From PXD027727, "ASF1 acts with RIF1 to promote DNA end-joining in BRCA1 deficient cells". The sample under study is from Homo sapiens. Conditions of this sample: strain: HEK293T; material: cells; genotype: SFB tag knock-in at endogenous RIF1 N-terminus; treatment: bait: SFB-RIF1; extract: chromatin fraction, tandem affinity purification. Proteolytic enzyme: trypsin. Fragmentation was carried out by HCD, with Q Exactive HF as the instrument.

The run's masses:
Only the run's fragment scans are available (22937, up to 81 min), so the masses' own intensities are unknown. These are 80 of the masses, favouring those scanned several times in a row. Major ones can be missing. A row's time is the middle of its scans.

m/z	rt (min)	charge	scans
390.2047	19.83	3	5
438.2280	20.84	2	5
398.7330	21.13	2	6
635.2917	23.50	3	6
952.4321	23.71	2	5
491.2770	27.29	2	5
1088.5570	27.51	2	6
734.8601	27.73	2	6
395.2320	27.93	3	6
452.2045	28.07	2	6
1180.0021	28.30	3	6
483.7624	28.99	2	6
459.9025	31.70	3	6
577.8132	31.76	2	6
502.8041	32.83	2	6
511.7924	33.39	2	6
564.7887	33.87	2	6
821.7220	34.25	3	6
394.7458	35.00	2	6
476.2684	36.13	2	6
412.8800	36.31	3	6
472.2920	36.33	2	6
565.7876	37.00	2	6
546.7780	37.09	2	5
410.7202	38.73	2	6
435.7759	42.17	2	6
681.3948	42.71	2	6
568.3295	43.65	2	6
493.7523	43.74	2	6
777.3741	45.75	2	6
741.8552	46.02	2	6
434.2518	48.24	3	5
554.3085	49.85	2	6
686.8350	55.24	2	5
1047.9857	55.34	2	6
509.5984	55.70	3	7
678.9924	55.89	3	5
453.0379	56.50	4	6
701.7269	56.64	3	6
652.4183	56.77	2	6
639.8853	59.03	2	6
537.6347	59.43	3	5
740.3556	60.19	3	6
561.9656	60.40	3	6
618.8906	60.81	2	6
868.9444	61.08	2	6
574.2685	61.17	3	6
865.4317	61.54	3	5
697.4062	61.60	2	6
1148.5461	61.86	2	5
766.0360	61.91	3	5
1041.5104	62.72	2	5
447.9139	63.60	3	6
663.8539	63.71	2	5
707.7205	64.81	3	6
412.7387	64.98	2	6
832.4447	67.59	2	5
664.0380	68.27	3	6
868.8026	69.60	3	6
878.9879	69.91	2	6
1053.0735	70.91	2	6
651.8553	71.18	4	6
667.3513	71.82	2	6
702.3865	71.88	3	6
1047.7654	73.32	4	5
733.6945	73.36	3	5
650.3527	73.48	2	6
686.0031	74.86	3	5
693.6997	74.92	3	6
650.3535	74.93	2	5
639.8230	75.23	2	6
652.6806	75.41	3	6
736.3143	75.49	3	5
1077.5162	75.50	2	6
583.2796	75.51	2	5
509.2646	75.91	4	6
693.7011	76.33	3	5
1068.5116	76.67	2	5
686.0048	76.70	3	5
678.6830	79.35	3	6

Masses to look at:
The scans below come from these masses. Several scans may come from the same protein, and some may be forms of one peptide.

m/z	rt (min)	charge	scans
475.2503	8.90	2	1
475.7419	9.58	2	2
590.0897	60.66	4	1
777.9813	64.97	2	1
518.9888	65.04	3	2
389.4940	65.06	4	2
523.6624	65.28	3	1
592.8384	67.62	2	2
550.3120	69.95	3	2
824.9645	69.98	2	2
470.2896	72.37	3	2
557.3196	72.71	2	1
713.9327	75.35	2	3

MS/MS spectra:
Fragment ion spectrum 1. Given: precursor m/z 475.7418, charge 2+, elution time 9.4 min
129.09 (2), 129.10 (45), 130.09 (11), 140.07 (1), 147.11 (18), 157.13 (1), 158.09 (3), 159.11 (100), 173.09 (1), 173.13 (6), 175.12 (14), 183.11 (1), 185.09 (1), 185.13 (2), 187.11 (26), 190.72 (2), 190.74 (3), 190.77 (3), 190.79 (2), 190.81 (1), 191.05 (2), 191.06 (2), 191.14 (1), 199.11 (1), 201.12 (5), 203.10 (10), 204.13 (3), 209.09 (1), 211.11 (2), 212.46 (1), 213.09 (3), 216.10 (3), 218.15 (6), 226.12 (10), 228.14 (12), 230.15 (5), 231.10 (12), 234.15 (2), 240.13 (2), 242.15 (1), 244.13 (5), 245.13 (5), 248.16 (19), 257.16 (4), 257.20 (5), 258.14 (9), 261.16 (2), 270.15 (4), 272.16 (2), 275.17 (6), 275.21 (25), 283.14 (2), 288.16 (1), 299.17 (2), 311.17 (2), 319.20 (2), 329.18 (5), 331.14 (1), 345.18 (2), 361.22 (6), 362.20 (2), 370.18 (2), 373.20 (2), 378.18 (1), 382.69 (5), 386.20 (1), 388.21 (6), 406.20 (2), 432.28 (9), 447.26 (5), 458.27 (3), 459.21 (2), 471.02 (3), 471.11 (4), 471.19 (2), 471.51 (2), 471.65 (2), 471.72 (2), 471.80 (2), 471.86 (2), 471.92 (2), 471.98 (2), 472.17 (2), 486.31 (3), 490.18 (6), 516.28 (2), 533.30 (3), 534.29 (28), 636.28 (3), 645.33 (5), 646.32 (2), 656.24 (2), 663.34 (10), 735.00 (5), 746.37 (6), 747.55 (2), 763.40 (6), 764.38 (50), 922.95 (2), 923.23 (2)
Annotation: {"129.10": "y_1-H2O", "130.09": "y_1-NH3", "147.11": "y_1", "159.11": "a_2", "173.13": "internal VT-CO", "183.11": "internal VT-H2O", "187.11": "b_2", "201.12": "internal VT", "203.10": "internal TE-CO", "213.09": "internal TE-H2O", "231.10": "internal TE", "244.13": "internal N[Deamidated]K", "257.20": "y_2-H2O", "270.15": "b_3-H2O", "275.21": "y_2", "288.16": "b_3", "382.69": "y_7++", "447.26": "y_4", "516.28": "y_5-H2O", "534.29": "y_5", "645.33": "y_6-H2O", "663.34": "y_6", "746.37": "y_7-H2O", "764.38": "y_7"}
Match: SVTESGN[Deamidated]KK
Match probability: 99%
Source protein: Telomere-associated protein RIF1 (RIF1, Q5UIP0)

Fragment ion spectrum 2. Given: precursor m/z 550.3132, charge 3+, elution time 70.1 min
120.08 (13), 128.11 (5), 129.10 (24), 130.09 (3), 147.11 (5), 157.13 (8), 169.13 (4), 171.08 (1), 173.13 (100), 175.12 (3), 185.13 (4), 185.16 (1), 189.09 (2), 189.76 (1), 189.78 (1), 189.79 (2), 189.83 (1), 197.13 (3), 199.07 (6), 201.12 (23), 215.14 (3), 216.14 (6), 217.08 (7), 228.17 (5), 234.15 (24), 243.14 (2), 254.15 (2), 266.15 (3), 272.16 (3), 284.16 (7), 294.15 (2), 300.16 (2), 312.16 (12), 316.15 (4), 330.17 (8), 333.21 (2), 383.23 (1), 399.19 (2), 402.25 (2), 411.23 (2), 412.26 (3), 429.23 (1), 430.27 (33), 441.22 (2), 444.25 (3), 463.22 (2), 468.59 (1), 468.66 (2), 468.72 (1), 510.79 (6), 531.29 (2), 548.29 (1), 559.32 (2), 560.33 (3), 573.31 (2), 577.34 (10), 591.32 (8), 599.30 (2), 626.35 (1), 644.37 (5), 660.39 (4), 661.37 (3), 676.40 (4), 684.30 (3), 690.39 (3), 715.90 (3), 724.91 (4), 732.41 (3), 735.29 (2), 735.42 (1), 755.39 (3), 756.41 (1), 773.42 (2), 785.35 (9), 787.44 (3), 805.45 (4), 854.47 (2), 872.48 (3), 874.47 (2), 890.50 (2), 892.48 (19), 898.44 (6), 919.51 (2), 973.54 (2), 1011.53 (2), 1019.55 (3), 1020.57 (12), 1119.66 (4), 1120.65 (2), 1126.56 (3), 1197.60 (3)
Annotation: {"120.08": "immonium F", "129.10": "y_1-H2O", "130.09": "y_1-NH3", "147.11": "y_1", "169.13": "internal PV-CO", "173.13": "a_2", "189.09": "internal ES-CO", "197.13": "internal PV", "199.07": "internal ES-H2O", "201.12": "b_2", "215.14": "internal LE-CO", "216.14": "y_2-H2O", "217.08": "internal ES", "228.17": "internal VK", "234.15": "y_2", "243.14": "internal LE", "266.15": "internal PVS-H2O", "284.16": "internal PVS", "312.16": "b_3-H2O", "316.15": "internal SEV", "330.17": "b_3", "333.21": "y_3", "399.19": "b_4-H2O", "412.26": "y_4-H2O", "429.23": "internal ESIV", "430.27": "y_4", "444.25": "internal VKSE", "463.22": "internal SEVF", "510.79": "y_9++", "559.32": "y_5-H2O", "560.33": "y_10++", "577.34": "y_5", "660.39": "y_12++", "676.40": "y_6", "715.90": "y_13-H2O++", "724.91": "y_13++", "787.44": "y_7-H2O", "805.45": "y_7", "874.47": "y_8-H2O", "892.48": "y_8", "1020.57": "y_9"}
Match: SLESIVKSEVFPVSK
Match probability: 99%
Source protein: Telomere-associated protein RIF1 (RIF1, Q5UIP0)
Looks chimeric with: HLEPALAFQLELNR (3+, m/z 550.97): y_1 175.12, y_3 402.25, y_4 531.29, b_5 548.29, y_5 644.37, b_6 661.37, b_7 732.41, y_7 919.51

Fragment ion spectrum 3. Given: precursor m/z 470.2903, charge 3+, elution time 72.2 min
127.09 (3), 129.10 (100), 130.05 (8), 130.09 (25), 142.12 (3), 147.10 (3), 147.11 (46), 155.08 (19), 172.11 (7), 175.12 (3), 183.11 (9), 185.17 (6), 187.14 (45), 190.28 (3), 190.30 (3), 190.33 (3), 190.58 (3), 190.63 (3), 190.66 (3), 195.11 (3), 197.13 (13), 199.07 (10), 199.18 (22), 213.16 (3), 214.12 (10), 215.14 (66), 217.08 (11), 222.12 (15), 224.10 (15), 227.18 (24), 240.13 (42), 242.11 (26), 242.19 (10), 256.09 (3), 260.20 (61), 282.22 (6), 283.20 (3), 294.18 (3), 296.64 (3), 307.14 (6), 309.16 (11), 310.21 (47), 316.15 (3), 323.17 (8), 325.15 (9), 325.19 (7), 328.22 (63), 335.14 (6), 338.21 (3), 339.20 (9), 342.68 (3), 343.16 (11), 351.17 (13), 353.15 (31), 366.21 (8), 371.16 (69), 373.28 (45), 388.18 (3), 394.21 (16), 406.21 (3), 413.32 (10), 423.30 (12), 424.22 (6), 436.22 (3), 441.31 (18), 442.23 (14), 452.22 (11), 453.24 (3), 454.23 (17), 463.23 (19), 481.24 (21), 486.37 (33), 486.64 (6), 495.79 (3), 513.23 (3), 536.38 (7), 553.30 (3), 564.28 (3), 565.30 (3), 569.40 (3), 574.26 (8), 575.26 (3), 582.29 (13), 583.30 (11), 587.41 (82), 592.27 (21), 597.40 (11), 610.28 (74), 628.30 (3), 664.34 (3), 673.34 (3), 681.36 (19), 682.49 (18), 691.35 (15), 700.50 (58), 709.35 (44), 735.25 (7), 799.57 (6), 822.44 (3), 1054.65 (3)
Annotation: {"127.09": "internal PG-CO", "129.10": "y_1-H2O", "130.09": "y_1-NH3", "147.11": "y_1", "155.08": "internal PG", "185.17": "internal VL-CO", "187.14": "y_3++", "197.13": "internal LT-H2O", "199.07": "internal SE-H2O", "199.18": "internal LL-CO", "213.16": "internal VL", "215.14": "internal LT", "217.08": "internal SE", "222.12": "b_2-H2O", "224.10": "internal PGS-H2O", "227.18": "internal LL", "240.13": "b_2", "242.11": "internal PGS", "242.19": "y_2-H2O", "260.20": "y_2", "296.64": "b_6-H2O++", "310.21": "internal LTL-H2O", "316.15": "internal SEV", "328.22": "internal LTL", "366.21": "a_4", "371.16": "internal PGSE", "373.28": "y_3", "394.21": "b_4", "441.31": "internal LTLL", "453.24": "b_9-H2O++", "463.23": "b_5-H2O", "481.24": "b_5", "486.37": "y_4", "569.40": "y_5-H2O", "582.29": "a_6", "587.41": "y_5", "592.27": "b_6-H2O", "610.28": "b_6", "681.36": "a_7", "682.49": "y_6-H2O", "691.35": "b_7-H2O", "700.50": "y_6", "709.35": "b_7", "799.57": "y_7", "822.44": "b_8", "1054.65": "y_10-H2O"}
Match: E[Dehydrated]KPGSEVLTLLLK
Match probability: 50%
Not ruled out: EKPGS[Dehydrated]EVLTLLLK (40%)
The fragments leave the site open.
Source protein: Telomere-associated protein RIF1 (RIF1, Q5UIP0)

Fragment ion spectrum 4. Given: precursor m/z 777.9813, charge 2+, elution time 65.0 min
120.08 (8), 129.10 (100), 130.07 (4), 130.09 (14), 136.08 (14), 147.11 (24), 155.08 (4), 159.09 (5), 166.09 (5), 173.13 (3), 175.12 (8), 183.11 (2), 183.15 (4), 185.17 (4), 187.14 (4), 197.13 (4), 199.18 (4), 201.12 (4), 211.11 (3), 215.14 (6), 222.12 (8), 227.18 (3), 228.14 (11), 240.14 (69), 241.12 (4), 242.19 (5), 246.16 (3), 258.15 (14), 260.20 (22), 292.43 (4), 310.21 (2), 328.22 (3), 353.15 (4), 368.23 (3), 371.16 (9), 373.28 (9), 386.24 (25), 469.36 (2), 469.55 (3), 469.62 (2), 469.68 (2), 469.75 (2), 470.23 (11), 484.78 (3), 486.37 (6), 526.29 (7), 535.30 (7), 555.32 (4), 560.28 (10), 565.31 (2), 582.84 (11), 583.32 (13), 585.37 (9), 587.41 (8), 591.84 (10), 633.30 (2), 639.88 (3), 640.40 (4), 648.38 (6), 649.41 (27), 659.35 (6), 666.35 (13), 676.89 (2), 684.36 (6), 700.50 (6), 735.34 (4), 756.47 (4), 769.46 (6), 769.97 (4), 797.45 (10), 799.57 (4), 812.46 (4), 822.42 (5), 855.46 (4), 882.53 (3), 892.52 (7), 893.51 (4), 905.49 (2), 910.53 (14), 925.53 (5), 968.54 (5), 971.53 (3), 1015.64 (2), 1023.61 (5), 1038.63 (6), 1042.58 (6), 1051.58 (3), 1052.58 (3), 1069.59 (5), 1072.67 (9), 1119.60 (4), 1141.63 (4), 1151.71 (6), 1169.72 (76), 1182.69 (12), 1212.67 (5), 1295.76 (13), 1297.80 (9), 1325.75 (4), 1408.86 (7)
Annotation: {"129.10": "y_1-H2O", "130.09": "y_1-NH3", "147.11": "y_1", "155.08": "internal PG", "187.14": "internal LT-CO", "197.13": "internal LT-H2O", "199.18": "internal LL-CO", "215.14": "internal LT", "227.18": "internal LL", "240.14": "b_2-H2O", "241.12": "b_2-NH3", "242.19": "y_2-H2O", "258.15": "b_2", "260.20": "y_2", "310.21": "internal LTL-H2O", "328.22": "internal LTL", "368.23": "b_3-H2O", "371.16": "internal PGSE", "373.28": "y_3", "386.24": "b_3", "470.23": "internal PGSEV", "484.78": "b_9++", "486.37": "y_4", "526.29": "b_10-H2O++", "535.30": "b_10++", "582.84": "b_11-H2O++", "583.32": "internal PGSEVL", "585.37": "y_11++", "587.41": "y_5", "591.84": "b_11++", "639.88": "b_12-NH3++", "640.40": "y_12-H2O++", "648.38": "b_12++", "649.41": "y_12++", "700.50": "y_6", "769.46": "p-NH3++", "799.57": "y_7", "855.46": "b_8", "968.54": "b_9", "1015.64": "y_9", "1051.58": "b_10-H2O", "1052.58": "b_10-H2O isotope", "1069.59": "b_10", "1072.67": "y_10", "1151.71": "y_11-H2O", "1169.72": "y_11", "1182.69": "b_11", "1295.76": "b_12", "1408.86": "b_13"}
Match: KEKPGSEVLTLLLK
Match probability: 99%
Source protein: Telomere-associated protein RIF1 (RIF1, Q5UIP0)

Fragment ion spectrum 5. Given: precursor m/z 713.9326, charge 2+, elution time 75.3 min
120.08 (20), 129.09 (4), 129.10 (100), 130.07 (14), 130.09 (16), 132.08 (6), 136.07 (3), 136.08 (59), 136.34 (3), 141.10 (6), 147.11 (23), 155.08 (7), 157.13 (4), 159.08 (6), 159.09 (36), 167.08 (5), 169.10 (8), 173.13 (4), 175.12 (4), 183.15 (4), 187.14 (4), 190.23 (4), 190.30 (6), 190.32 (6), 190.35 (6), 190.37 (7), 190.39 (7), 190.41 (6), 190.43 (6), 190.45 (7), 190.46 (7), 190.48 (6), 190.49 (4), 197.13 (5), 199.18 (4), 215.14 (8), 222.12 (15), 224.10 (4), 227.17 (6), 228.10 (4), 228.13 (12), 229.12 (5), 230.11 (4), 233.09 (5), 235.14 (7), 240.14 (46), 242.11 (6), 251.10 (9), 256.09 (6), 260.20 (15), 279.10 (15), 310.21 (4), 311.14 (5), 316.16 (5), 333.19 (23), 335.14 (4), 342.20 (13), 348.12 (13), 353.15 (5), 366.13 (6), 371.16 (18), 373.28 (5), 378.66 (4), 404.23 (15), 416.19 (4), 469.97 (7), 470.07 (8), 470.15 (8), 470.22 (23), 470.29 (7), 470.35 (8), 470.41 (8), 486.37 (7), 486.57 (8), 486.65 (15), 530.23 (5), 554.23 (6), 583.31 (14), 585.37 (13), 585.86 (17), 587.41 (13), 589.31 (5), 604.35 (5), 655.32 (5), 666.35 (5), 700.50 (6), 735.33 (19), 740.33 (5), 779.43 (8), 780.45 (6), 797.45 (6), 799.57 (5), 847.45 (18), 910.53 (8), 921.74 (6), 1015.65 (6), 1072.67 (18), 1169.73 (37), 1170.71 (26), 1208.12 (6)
Compared with scan 4, this peptide measures about 128.10 Da lighter. Recurring here: scan 4's y_4, y_5, y_6, y_7, y_9, y_10, y_11 and y_11++.
Annotation: {"129.10": "y_1-H2O", "130.09": "y_1-NH3", "147.11": "y_1", "240.14": "b_2-H2O", "260.20": "y_2", "373.28": "y_3", "486.37": "y_4", "585.37": "y_11++", "585.86": "y_11++ isotope", "587.41": "y_5", "700.50": "y_6", "799.57": "y_7", "1015.65": "y_9", "1072.67": "y_10", "1169.73": "y_11"}
Match: EKPGSEVLTLLLK
Match probability: 99%
Source protein: Telomere-associated protein RIF1 (RIF1, Q5UIP0)

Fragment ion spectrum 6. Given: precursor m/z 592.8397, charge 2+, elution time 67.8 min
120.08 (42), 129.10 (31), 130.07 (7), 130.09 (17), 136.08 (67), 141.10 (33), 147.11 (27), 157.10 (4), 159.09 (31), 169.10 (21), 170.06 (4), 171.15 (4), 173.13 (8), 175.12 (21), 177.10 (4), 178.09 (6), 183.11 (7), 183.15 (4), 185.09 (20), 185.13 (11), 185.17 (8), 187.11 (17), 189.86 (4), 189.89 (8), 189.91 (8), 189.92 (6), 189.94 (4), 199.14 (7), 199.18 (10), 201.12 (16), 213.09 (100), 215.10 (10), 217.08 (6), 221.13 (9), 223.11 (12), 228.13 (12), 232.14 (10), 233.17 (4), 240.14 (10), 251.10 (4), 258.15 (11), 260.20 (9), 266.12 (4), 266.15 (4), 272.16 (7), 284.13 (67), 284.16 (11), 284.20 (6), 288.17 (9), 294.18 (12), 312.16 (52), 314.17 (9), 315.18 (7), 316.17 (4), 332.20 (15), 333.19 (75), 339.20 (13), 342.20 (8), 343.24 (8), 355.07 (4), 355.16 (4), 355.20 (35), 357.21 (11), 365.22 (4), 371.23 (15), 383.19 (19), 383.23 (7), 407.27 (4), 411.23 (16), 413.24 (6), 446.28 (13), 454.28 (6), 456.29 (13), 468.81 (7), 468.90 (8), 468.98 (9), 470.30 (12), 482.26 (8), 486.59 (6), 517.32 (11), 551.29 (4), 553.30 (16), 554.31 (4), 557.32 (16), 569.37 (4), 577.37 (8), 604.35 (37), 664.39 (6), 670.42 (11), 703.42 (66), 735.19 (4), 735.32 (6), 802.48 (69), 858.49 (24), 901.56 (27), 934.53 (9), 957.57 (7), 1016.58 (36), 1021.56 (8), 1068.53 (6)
Annotation: {"129.10": "y_1-H2O", "130.09": "y_1-NH3", "141.10": "a_2", "147.11": "y_1", "159.09": "immonium W", "169.10": "b_2", "240.14": "internal VSA-H2O", "258.15": "internal VSA", "266.12": "b_3-H2O", "272.16": "internal SAI", "284.13": "b_3", "312.16": "internal PDV", "314.17": "internal DVV", "315.18": "y_2-H2O", "316.17": "y_2-NH3", "333.19": "y_2", "357.21": "internal VVSA", "371.23": "internal VSAI", "411.23": "internal PDVV", "413.24": "internal DVVV", "446.28": "y_3", "482.26": "b_5", "517.32": "y_4", "557.32": "y_10++", "604.35": "y_5", "703.42": "y_6", "802.48": "y_7", "901.56": "y_8", "1016.58": "y_9"}
Match: APDVVVSAIWK
Match probability: 99%
Source protein: Telomere-associated protein RIF1 (RIF1, Q5UIP0)

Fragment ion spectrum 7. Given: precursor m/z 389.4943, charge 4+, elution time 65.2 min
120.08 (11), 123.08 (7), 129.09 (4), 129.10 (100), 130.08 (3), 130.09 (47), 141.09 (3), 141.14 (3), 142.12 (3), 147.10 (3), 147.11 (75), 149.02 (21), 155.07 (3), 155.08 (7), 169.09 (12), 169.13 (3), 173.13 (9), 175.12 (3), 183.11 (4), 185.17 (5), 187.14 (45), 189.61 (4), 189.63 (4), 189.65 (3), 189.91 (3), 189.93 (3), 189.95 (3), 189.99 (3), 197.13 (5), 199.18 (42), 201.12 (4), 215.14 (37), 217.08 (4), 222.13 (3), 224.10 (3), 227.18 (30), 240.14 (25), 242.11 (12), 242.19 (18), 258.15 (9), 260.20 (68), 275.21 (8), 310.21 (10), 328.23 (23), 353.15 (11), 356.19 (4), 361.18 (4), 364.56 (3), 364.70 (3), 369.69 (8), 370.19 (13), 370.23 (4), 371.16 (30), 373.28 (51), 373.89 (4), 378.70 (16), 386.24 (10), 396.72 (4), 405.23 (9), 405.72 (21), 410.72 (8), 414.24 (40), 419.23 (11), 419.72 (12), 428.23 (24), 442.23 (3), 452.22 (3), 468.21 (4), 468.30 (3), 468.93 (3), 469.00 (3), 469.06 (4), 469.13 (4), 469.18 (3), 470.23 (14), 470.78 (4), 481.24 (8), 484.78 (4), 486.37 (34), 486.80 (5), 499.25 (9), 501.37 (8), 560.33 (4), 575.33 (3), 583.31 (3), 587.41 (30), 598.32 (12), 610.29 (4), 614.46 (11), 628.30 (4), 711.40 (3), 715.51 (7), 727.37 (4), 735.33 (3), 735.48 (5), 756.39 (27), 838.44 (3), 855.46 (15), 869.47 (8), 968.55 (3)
Same neutral mass as scan 4, in a different charge state and at about the same time. Recurring here: that scan's b_8, b_9, b_9++, y_1, y_2, y_3, y_4 and y_5.
Annotation: {"129.10": "y_1-H2O", "130.09": "y_1-NH3", "147.11": "y_1", "155.08": "internal PG", "187.14": "y_3++", "197.13": "internal LT-H2O", "199.18": "internal LL-CO", "215.14": "internal LT", "217.08": "internal SE", "224.10": "internal PGS-H2O", "227.18": "internal LL", "240.14": "b_2-H2O", "242.11": "internal PGS", "242.19": "y_2-H2O", "258.15": "b_2", "260.20": "y_2", "310.21": "internal LTL-H2O", "328.23": "internal LTL", "369.69": "b_7-H2O++", "370.19": "b_7-NH3++", "371.16": "internal PGSE", "373.28": "y_3", "378.70": "b_7++", "386.24": "b_3", "419.23": "b_8-H2O++", "419.72": "b_8-NH3++", "428.23": "b_8++", "470.23": "internal PGSEV", "484.78": "b_9++", "486.37": "y_4", "583.31": "internal PGSEVL", "587.41": "y_5", "756.39": "b_7", "838.44": "b_8-NH3", "855.46": "b_8", "968.55": "b_9"}
Match: KEKPGSEVLTLLLK
Match probability: 99%
Source protein: Telomere-associated protein RIF1 (RIF1, Q5UIP0)

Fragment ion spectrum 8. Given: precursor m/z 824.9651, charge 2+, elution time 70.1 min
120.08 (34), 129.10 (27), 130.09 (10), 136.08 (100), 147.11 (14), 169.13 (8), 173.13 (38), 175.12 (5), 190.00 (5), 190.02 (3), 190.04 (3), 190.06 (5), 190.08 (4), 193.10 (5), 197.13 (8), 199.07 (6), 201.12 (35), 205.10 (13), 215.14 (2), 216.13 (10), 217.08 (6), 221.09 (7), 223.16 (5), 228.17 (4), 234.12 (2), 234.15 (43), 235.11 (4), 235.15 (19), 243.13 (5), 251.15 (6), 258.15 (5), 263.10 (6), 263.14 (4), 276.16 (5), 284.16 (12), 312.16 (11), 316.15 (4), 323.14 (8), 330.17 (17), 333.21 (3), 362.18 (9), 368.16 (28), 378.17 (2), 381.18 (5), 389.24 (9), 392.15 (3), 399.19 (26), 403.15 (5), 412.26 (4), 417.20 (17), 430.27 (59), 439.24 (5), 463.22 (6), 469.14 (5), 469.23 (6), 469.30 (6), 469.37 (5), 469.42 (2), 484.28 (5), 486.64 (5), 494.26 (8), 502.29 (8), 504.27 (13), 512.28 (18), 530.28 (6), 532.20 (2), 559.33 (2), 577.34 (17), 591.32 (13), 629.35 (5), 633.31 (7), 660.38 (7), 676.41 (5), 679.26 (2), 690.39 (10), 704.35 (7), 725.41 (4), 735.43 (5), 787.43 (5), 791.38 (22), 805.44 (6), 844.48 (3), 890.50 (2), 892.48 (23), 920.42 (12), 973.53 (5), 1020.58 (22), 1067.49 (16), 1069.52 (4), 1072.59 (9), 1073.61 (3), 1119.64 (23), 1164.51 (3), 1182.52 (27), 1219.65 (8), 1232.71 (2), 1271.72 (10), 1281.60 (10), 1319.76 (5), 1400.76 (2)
Same neutral mass as scan 2, at another charge and at about the same time. Shared peaks include that scan's y_3, y_4, y_5, y_6, y_7, y_8, y_9 and y_12++.
Annotation: {"120.08": "immonium F", "129.10": "y_1-H2O", "130.09": "y_1-NH3", "147.11": "y_1", "169.13": "internal PV-CO", "173.13": "a_2", "197.13": "internal PV", "199.07": "internal ES-H2O", "201.12": "b_2", "215.14": "internal LE-CO", "216.13": "y_2-H2O", "217.08": "internal ES", "228.17": "internal VK", "234.15": "y_2", "243.13": "internal LE", "284.16": "internal PVS", "312.16": "b_3-H2O", "316.15": "internal SEV", "330.17": "b_3", "333.21": "y_3", "399.19": "b_4-H2O", "412.26": "y_4-H2O", "417.20": "b_4", "430.27": "y_4", "463.22": "internal SEVF", "502.29": "a_5", "512.28": "b_5-H2O", "530.28": "b_5", "559.33": "y_5-H2O", "577.34": "y_5", "629.35": "b_6", "660.38": "y_12++", "676.41": "y_6", "787.43": "y_7-H2O", "805.44": "y_7", "844.48": "b_8", "892.48": "y_8", "973.53": "b_9", "1020.58": "y_9", "1072.59": "b_10", "1119.64": "y_10", "1219.65": "b_11", "1319.76": "y_12"}
Match: SLESIVKSEVFPVSK
Match probability: 99%
Source protein: Telomere-associated protein RIF1 (RIF1, Q5UIP0)

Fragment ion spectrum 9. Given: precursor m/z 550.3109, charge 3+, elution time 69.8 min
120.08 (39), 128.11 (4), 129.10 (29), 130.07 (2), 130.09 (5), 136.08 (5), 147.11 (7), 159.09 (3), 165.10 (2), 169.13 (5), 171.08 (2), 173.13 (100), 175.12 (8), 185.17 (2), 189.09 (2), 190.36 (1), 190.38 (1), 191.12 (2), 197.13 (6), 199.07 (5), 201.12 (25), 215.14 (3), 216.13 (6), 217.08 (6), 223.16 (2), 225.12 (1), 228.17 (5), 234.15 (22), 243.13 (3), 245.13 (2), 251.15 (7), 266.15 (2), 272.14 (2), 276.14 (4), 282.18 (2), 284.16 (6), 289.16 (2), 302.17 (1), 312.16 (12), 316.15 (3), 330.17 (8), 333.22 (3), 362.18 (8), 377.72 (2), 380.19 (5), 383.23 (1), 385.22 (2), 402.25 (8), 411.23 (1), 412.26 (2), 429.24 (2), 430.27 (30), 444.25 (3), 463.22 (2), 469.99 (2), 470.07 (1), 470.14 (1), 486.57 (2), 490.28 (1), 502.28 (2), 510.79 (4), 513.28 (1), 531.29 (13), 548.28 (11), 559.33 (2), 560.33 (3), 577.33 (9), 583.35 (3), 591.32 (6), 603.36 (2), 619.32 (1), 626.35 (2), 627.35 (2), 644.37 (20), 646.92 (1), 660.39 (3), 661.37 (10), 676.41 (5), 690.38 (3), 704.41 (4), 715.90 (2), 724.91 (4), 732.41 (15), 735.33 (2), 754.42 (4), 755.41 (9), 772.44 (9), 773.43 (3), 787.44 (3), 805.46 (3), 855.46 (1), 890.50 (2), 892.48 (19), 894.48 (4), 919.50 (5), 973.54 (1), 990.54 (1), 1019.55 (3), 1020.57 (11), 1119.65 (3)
The same neutral mass as scan 8, at another charge and at about the same time. Recurring here: scan 8's y_4, y_5, y_6, y_7, y_8, y_9, y_10 and y_12++.
Annotation: {"120.08": "immonium F", "129.10": "y_1-H2O", "130.09": "y_1-NH3", "147.11": "y_1", "169.13": "internal PV-CO", "173.13": "a_2", "189.09": "internal ES-CO", "197.13": "internal PV", "199.07": "internal ES-H2O", "201.12": "b_2", "215.14": "internal LE-CO", "216.13": "y_2-H2O", "217.08": "internal ES", "225.12": "internal LE-H2O", "228.17": "internal VK", "234.15": "y_2", "243.13": "internal LE", "245.13": "internal FP", "266.15": "internal PVS-H2O", "284.16": "internal PVS", "302.17": "a_3", "312.16": "b_3-H2O", "330.17": "b_3", "333.22": "y_3", "412.26": "y_4-H2O", "429.24": "internal ESIV", "430.27": "y_4", "444.25": "internal VKSE", "463.22": "internal SEVF", "502.28": "y_9-NH3++", "510.79": "y_9++", "559.33": "y_5-H2O", "560.33": "y_10++", "577.33": "y_5", "660.39": "y_12++", "676.41": "y_6", "715.90": "y_13-H2O++", "724.91": "y_13++", "772.44": "y_14-H2O++", "787.44": "y_7-H2O", "805.46": "y_7", "892.48": "y_8", "973.54": "b_9", "1020.57": "y_9", "1119.65": "y_10"}
Match: SLESIVKSEVFPVSK
Match probability: 99%
Source protein: Telomere-associated protein RIF1 (RIF1, Q5UIP0)
Looks chimeric with: HLEPALAFQLELNR (3+, m/z 550.97): y_1 175.12, b_2 251.15, y_2 289.16, b_3 380.19, y_3 402.25, y_4 531.29, b_5 548.28, y_5 644.37, b_6 661.37, b_7 732.41, y_7 919.50, y_8 990.54

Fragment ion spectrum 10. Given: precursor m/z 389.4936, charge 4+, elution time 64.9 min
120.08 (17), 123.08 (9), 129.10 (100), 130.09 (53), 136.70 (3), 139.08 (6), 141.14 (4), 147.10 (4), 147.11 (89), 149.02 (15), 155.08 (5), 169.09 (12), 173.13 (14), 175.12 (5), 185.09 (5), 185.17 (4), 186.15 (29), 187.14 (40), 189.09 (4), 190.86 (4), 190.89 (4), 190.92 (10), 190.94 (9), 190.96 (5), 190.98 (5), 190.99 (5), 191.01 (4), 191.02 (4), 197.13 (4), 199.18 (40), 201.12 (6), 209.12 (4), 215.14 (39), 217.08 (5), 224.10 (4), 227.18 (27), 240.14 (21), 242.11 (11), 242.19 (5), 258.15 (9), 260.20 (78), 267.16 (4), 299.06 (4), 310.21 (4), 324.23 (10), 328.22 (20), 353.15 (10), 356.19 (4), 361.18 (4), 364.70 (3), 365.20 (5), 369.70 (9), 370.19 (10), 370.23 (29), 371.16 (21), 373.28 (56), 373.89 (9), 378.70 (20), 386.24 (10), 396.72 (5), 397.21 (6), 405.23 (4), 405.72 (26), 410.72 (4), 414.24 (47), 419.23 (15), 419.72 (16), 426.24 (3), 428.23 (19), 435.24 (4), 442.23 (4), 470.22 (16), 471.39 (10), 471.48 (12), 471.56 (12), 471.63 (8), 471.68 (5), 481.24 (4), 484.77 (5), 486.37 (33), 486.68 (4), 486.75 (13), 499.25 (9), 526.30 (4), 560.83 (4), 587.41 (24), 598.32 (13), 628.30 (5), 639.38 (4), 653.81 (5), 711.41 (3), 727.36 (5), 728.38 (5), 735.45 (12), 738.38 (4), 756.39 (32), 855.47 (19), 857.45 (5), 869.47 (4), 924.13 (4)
Same neutral mass as scan 4, at another charge and at about the same time. The peaks in common include scan 4's b_3, b_8, b_9++, y_1, y_2, y_3, y_4 and y_5.
Annotation: {"129.10": "y_1-H2O", "130.09": "y_1-NH3", "147.11": "y_1", "155.08": "internal PG", "187.14": "y_3++", "189.09": "internal SE-CO", "197.13": "internal LT-H2O", "199.18": "internal LL-CO", "215.14": "internal LT", "217.08": "internal SE", "224.10": "internal PGS-H2O", "227.18": "internal LL", "240.14": "b_2-H2O", "242.11": "internal PGS", "242.19": "y_2-H2O", "258.15": "b_2", "260.20": "y_2", "310.21": "internal LTL-H2O", "328.22": "internal LTL", "369.70": "b_7-H2O++", "370.19": "b_7-NH3++", "371.16": "internal PGSE", "373.28": "y_3", "378.70": "b_7++", "386.24": "b_3", "419.23": "b_8-H2O++", "419.72": "b_8-NH3++", "428.23": "b_8++", "470.22": "internal PGSEV", "484.77": "b_9++", "486.37": "y_4", "526.30": "b_10-H2O++", "587.41": "y_5", "639.38": "b_12-H2O++", "738.38": "b_7-H2O", "756.39": "b_7", "855.47": "b_8"}
Match: KEKPGSEVLTLLLK
Match probability: 99%
Source protein: Telomere-associated protein RIF1 (RIF1, Q5UIP0)

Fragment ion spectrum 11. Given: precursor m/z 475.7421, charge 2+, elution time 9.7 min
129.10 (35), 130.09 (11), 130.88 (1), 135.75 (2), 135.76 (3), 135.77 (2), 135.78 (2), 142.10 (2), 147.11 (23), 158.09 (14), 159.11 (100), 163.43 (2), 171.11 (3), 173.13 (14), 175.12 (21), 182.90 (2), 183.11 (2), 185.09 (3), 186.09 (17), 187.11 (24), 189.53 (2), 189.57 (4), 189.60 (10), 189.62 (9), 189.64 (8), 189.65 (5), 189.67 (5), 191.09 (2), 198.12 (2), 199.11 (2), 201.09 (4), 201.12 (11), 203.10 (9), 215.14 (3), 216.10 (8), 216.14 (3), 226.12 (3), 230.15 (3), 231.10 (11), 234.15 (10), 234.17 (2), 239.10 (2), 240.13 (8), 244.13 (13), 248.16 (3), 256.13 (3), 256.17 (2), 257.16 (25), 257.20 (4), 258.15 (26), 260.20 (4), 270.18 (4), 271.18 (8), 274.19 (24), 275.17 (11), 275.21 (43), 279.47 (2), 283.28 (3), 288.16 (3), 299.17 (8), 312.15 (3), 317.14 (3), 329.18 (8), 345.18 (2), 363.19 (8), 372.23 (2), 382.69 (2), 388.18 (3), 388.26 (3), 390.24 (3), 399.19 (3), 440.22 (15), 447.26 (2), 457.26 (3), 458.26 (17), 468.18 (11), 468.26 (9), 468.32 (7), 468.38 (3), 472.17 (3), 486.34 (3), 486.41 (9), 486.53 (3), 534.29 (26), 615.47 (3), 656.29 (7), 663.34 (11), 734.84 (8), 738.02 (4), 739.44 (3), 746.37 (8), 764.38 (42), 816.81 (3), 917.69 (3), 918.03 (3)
The same precursor as scan 1 and at about the same time. The peaks in common include scan 1's b_3, y_1, y_2, y_4, y_5, y_6, y_7 and y_7++.
Annotation: {"129.10": "y_1-H2O", "130.09": "y_1-NH3", "147.11": "y_1", "159.11": "a_2", "187.11": "b_2", "257.20": "y_2-H2O", "275.21": "y_2", "288.16": "b_3", "372.23": "y_3-H2O", "382.69": "y_7++", "388.18": "internal SGN[Deamidated]K", "390.24": "y_3", "399.19": "b_4-H2O", "447.26": "y_4", "534.29": "y_5", "663.34": "y_6", "746.37": "y_7-H2O", "764.38": "y_7"}
Match: SVTESGN[Deamidated]KK
Match probability: 99%
Source protein: Telomere-associated protein RIF1 (RIF1, Q5UIP0)

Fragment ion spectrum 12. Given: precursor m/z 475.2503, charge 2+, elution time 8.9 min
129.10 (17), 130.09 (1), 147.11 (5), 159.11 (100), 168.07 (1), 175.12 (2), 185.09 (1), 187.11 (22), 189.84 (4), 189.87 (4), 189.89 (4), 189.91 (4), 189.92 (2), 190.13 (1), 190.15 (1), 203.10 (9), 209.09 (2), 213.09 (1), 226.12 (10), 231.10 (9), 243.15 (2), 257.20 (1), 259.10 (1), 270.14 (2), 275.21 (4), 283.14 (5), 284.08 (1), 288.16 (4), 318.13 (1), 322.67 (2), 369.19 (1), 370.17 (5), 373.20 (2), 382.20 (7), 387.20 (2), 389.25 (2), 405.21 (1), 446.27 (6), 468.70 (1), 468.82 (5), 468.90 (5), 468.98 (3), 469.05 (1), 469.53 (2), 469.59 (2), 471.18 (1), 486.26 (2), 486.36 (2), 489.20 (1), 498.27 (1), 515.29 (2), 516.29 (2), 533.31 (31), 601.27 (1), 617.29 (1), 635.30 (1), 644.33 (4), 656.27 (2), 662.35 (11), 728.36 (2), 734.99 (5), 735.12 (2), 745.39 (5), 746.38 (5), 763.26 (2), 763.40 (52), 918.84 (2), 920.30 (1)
Against scan 1, the neutral mass is about 0.98 Da lighter. Recurring here: scan 1's b_2, b_3, y_1 and y_2. Moved by the same mass, divided by the ion's charge: that scan's y_4 to 446.27, y_5 to 533.31, y_6 to 662.35, y_7 to 763.40, y_7++ to 382.20.
Annotation: {"129.10": "y_1-H2O", "130.09": "y_1-NH3", "147.11": "y_1", "159.11": "a_2", "187.11": "b_2", "203.10": "internal TE-CO", "213.09": "internal TE-H2O", "231.10": "internal TE", "243.15": "internal NK", "257.20": "y_2-H2O", "259.10": "internal SGN", "270.14": "b_3-H2O", "275.21": "y_2", "288.16": "b_3", "318.13": "internal TES", "322.67": "y_6-H2O++", "373.20": "y_7-H2O++", "382.20": "y_7++", "387.20": "internal SGNK", "389.25": "y_3", "446.27": "y_4", "515.29": "y_5-H2O", "516.29": "y_5-NH3", "533.31": "y_5", "644.33": "y_6-H2O", "662.35": "y_6", "745.39": "y_7-H2O", "746.38": "y_7-NH3", "763.40": "y_7"}
Match: SVTESGNKK
Match probability: 99%
Source protein: Telomere-associated protein RIF1 (RIF1, Q5UIP0)

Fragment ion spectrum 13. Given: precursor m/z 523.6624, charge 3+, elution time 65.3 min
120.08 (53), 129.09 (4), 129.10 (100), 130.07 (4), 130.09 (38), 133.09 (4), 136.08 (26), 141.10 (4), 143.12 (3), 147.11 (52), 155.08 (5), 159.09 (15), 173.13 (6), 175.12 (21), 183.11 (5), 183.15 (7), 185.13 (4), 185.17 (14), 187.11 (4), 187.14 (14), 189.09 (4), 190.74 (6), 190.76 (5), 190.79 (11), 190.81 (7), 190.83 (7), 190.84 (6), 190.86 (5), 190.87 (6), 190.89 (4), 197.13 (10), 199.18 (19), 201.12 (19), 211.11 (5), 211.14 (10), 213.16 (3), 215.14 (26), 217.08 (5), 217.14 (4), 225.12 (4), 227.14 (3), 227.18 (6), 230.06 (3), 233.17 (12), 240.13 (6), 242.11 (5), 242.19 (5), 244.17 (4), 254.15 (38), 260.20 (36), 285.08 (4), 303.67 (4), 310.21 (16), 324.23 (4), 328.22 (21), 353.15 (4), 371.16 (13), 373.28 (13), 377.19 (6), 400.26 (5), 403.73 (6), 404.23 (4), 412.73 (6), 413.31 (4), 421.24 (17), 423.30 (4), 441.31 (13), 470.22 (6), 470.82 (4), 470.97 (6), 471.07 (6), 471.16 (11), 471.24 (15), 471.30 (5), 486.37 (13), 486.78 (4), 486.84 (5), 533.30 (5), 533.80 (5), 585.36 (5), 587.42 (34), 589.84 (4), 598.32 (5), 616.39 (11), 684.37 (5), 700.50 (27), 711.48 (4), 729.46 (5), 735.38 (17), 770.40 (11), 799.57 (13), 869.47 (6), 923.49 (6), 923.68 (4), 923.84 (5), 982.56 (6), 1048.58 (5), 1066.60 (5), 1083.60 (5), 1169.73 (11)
Compared with scan 7, this peptide measures about 14.02 Da heavier. Recurring here: scan 7's y_1, y_2, y_3, y_3++, y_4 and y_5. Moved by the same mass: that scan's b_3 to 400.26, b_7 to 770.40, b_8 to 869.47, b_9 to 982.56.
Annotation: {"129.10": "y_1-H2O", "130.09": "y_1-NH3", "147.11": "y_1", "187.14": "y_3++", "242.11": "internal PGS", "242.19": "y_2-H2O", "244.17": "a_2", "254.15": "b_2-H2O", "260.20": "y_2", "310.21": "internal LTL-H2O", "328.22": "internal LTL", "371.16": "internal PGSE", "373.28": "y_3", "377.19": "b_7-NH3++", "400.26": "b_3", "441.31": "internal LTLL", "470.22": "internal PGSEV", "486.37": "y_4", "533.30": "b_10-H2O++", "533.80": "b_10-NH3++", "585.36": "y_11++", "587.42": "y_5", "589.84": "b_11-H2O++", "700.50": "y_6", "770.40": "b_7", "799.57": "y_7", "869.47": "b_8", "982.56": "b_9", "1083.60": "b_10", "1169.73": "y_11"}
Match: KE[Methyl]KPGSEVLTLLLK
Match probability: 60%
Not ruled out: KEK[Methyl]PGSEVLTLLLK (25%); K[Methyl]EKPGSEVLTLLLK (5%)
The fragments leave the site open.
Source protein: Telomere-associated protein RIF1 (RIF1, Q5UIP0)

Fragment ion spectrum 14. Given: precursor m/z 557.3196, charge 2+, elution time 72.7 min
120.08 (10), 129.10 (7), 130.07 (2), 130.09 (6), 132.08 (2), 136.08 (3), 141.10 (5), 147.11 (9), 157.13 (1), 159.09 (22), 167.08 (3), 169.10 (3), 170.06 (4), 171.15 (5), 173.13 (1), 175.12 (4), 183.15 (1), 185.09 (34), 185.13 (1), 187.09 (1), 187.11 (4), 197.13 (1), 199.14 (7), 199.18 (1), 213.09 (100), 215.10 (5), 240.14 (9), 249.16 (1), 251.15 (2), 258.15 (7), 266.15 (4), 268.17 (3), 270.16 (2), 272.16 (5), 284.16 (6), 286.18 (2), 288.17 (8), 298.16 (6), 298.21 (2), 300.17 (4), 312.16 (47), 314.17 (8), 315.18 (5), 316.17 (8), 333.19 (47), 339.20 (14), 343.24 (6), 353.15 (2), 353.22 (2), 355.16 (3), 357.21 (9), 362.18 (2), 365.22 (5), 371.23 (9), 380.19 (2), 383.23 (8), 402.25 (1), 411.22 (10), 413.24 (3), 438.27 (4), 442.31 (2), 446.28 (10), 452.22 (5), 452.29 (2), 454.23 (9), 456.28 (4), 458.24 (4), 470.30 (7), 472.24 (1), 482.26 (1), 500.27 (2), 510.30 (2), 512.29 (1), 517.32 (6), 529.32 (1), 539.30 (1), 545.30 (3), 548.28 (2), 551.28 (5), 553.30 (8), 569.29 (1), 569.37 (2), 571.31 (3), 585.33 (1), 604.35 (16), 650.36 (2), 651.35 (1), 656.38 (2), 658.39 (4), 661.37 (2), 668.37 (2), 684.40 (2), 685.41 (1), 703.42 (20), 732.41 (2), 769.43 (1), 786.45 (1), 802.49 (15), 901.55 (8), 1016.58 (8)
Against scan 6, this peptide measures about 71.04 Da lighter. The peaks in common include that scan's y_2, y_3, y_4, y_5, y_6, y_7, y_8 and y_9. Moved by the same mass: scan 6's b_3 to 213.09 (b_2 here), b_5 to 411.22 (b_4 here).
Annotation: {"129.10": "y_1-H2O", "130.09": "y_1-NH3", "147.11": "y_1", "157.13": "internal AI-CO", "159.09": "immonium W", "169.10": "internal VS-H2O", "171.15": "internal VV-CO", "185.09": "a_2", "185.13": "internal AI", "187.11": "internal VS", "199.14": "internal VV", "213.09": "b_2", "215.10": "internal DV", "240.14": "internal VSA-H2O", "258.15": "internal VSA", "268.17": "internal VVS-H2O", "272.16": "internal SAI", "284.16": "a_3", "286.18": "internal VVS", "300.17": "internal IW", "312.16": "b_3", "314.17": "internal DVV", "315.18": "y_2-H2O", "316.17": "y_2-NH3", "333.19": "y_2", "357.21": "internal VVSA", "371.23": "internal VSAI", "383.23": "a_4", "411.22": "b_4", "413.24": "internal DVVV", "446.28": "y_3", "458.24": "internal SAIW", "510.30": "b_5", "517.32": "y_4", "604.35": "y_5", "650.36": "b_7-H2O", "668.37": "b_7", "685.41": "y_6-H2O", "703.42": "y_6", "802.49": "y_7", "901.55": "y_8", "1016.58": "y_9"}
Match: PDVVVSAIWK
Match probability: 99%
Source protein: Telomere-associated protein RIF1 (RIF1, Q5UIP0)

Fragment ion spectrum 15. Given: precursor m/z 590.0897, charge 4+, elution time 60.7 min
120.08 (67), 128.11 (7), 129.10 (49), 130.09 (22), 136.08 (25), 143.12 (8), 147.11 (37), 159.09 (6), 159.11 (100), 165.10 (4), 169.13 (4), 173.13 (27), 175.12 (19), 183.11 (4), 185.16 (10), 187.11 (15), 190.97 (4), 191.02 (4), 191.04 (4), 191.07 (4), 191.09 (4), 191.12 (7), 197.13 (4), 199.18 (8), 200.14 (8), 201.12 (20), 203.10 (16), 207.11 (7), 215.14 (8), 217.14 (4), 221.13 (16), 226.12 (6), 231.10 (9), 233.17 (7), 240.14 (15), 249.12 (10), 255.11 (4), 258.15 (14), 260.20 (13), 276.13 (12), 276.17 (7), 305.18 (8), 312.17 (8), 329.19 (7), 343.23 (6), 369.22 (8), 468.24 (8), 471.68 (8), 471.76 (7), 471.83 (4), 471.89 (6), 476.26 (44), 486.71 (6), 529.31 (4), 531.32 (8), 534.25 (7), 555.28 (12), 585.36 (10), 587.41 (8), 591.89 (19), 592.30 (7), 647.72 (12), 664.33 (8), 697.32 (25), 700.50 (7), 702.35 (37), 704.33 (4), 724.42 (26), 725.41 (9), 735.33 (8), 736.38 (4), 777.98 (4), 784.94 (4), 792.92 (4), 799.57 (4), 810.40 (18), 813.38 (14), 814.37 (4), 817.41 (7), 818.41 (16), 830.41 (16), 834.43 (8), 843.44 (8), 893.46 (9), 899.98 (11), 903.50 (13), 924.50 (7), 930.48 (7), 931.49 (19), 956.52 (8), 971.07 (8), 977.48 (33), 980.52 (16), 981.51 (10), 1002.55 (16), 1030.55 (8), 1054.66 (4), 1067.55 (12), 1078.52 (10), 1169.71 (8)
Relative to scan 7, the neutral mass is about 802.38 Da heavier. Shared peaks include scan 7's y_1, y_2 and y_5.
Annotation: {"129.10": "y_1-H2O", "130.09": "y_1-NH3", "147.11": "y_1", "159.11": "a_2", "187.11": "b_2", "260.20": "y_2", "585.36": "y_11++", "587.41": "y_5", "647.72": "y_18+++", "700.50": "y_6", "724.42": "y_20+++", "777.98": "y_14++", "799.57": "y_7", "903.50": "a_9", "931.49": "b_9", "971.07": "y_18++", "1054.66": "y_10-H2O", "1169.71": "y_11"}
Match: SVTESGNKKEKPGSEVLTLLLK
Match probability: 90%
Source protein: Telomere-associated protein RIF1 (RIF1, Q5UIP0)
Looks chimeric with: VTFQFSYGTK (2+, m/z 589.30): b_2 201.12, y_3 305.18, y_4 468.24, y_5 555.28, y_6 702.35, y_7 830.41, y_8 977.48, y_9 1078.52

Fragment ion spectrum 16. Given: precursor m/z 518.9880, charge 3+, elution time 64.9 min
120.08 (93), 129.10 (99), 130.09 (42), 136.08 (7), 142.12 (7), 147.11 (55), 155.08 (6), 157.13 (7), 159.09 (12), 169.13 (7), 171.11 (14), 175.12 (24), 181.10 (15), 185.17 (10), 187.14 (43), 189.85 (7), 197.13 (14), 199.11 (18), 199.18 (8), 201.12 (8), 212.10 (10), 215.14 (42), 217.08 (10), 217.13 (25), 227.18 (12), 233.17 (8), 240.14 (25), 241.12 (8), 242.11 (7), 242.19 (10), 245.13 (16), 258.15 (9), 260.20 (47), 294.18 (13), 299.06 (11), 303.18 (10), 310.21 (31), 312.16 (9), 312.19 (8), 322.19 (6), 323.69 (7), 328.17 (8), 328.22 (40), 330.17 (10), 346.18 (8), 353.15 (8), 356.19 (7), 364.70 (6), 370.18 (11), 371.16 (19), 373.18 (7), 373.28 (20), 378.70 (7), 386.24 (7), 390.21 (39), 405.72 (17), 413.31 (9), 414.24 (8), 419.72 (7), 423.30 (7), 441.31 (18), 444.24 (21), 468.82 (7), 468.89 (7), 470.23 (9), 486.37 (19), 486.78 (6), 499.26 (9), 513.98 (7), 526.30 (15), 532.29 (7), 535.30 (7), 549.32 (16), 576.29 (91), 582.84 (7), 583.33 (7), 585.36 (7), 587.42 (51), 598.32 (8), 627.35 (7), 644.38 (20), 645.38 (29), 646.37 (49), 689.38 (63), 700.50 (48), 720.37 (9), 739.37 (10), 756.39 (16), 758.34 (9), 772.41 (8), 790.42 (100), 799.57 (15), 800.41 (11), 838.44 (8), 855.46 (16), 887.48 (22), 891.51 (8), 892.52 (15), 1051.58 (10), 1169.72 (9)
Same neutral mass as scan 10, in a different charge state and at about the same time. Shared peaks include that scan's b_7++, b_8, y_1, y_2, y_3, y_3++, y_4 and y_5.
Annotation: {"129.10": "y_1-H2O", "130.09": "y_1-NH3", "147.11": "y_1", "187.14": "y_3++", "240.14": "b_2-H2O", "241.12": "b_2-NH3", "242.11": "internal PGS", "242.19": "y_2-H2O", "258.15": "b_2", "260.20": "y_2", "310.21": "internal LTL-H2O", "328.22": "internal LTL", "370.18": "b_7-NH3++", "371.16": "internal PGSE", "373.28": "y_3", "378.70": "b_7++", "386.24": "b_3", "419.72": "b_8-NH3++", "441.31": "internal LTLL", "470.23": "internal PGSEV", "486.37": "y_4", "526.30": "b_10-H2O++", "535.30": "b_10++", "582.84": "b_11-H2O++", "583.33": "b_11-NH3++", "585.36": "y_11++", "587.42": "y_5", "627.35": "b_6", "700.50": "y_6", "739.37": "b_7-NH3", "756.39": "b_7", "799.57": "y_7", "838.44": "b_8-NH3", "855.46": "b_8", "1051.58": "b_10-H2O", "1169.72": "y_11"}
Match: KEKPGSEVLTLLLK
Match probability: 99%
Source protein: Telomere-associated protein RIF1 (RIF1, Q5UIP0)

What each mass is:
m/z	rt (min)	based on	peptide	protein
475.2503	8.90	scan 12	SVTESGNKK	RIF1
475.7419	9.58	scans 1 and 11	SVTESGN[Deamidated]KK	RIF1
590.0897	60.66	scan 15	SVTESGNKKEKPGSEVLTLLLK	RIF1
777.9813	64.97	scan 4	KEKPGSEVLTLLLK	RIF1
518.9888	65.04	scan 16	KEKPGSEVLTLLLK	RIF1
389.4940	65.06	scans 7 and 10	KEKPGSEVLTLLLK	RIF1
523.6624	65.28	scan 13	KE[Methyl]KPGSEVLTLLLK (site uncertain)	RIF1
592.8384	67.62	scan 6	APDVVVSAIWK	RIF1
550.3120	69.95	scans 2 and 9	SLESIVKSEVFPVSK	RIF1
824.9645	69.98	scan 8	SLESIVKSEVFPVSK	RIF1
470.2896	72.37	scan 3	E[Dehydrated]KPGSEVLTLLLK (site uncertain)	RIF1
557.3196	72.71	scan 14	PDVVVSAIWK	RIF1
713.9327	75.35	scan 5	EKPGSEVLTLLLK	RIF1

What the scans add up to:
- Scans 1, 2, 3, 4, 5, 6, 7, 8, 9, 10, 11, 12, 13, 14, 15 and 16: 7 peptides of Telomere-associated protein RIF1 (RIF1, Q5UIP0). These scans cover residues 493-503 and 511-547 of its 2472 residues.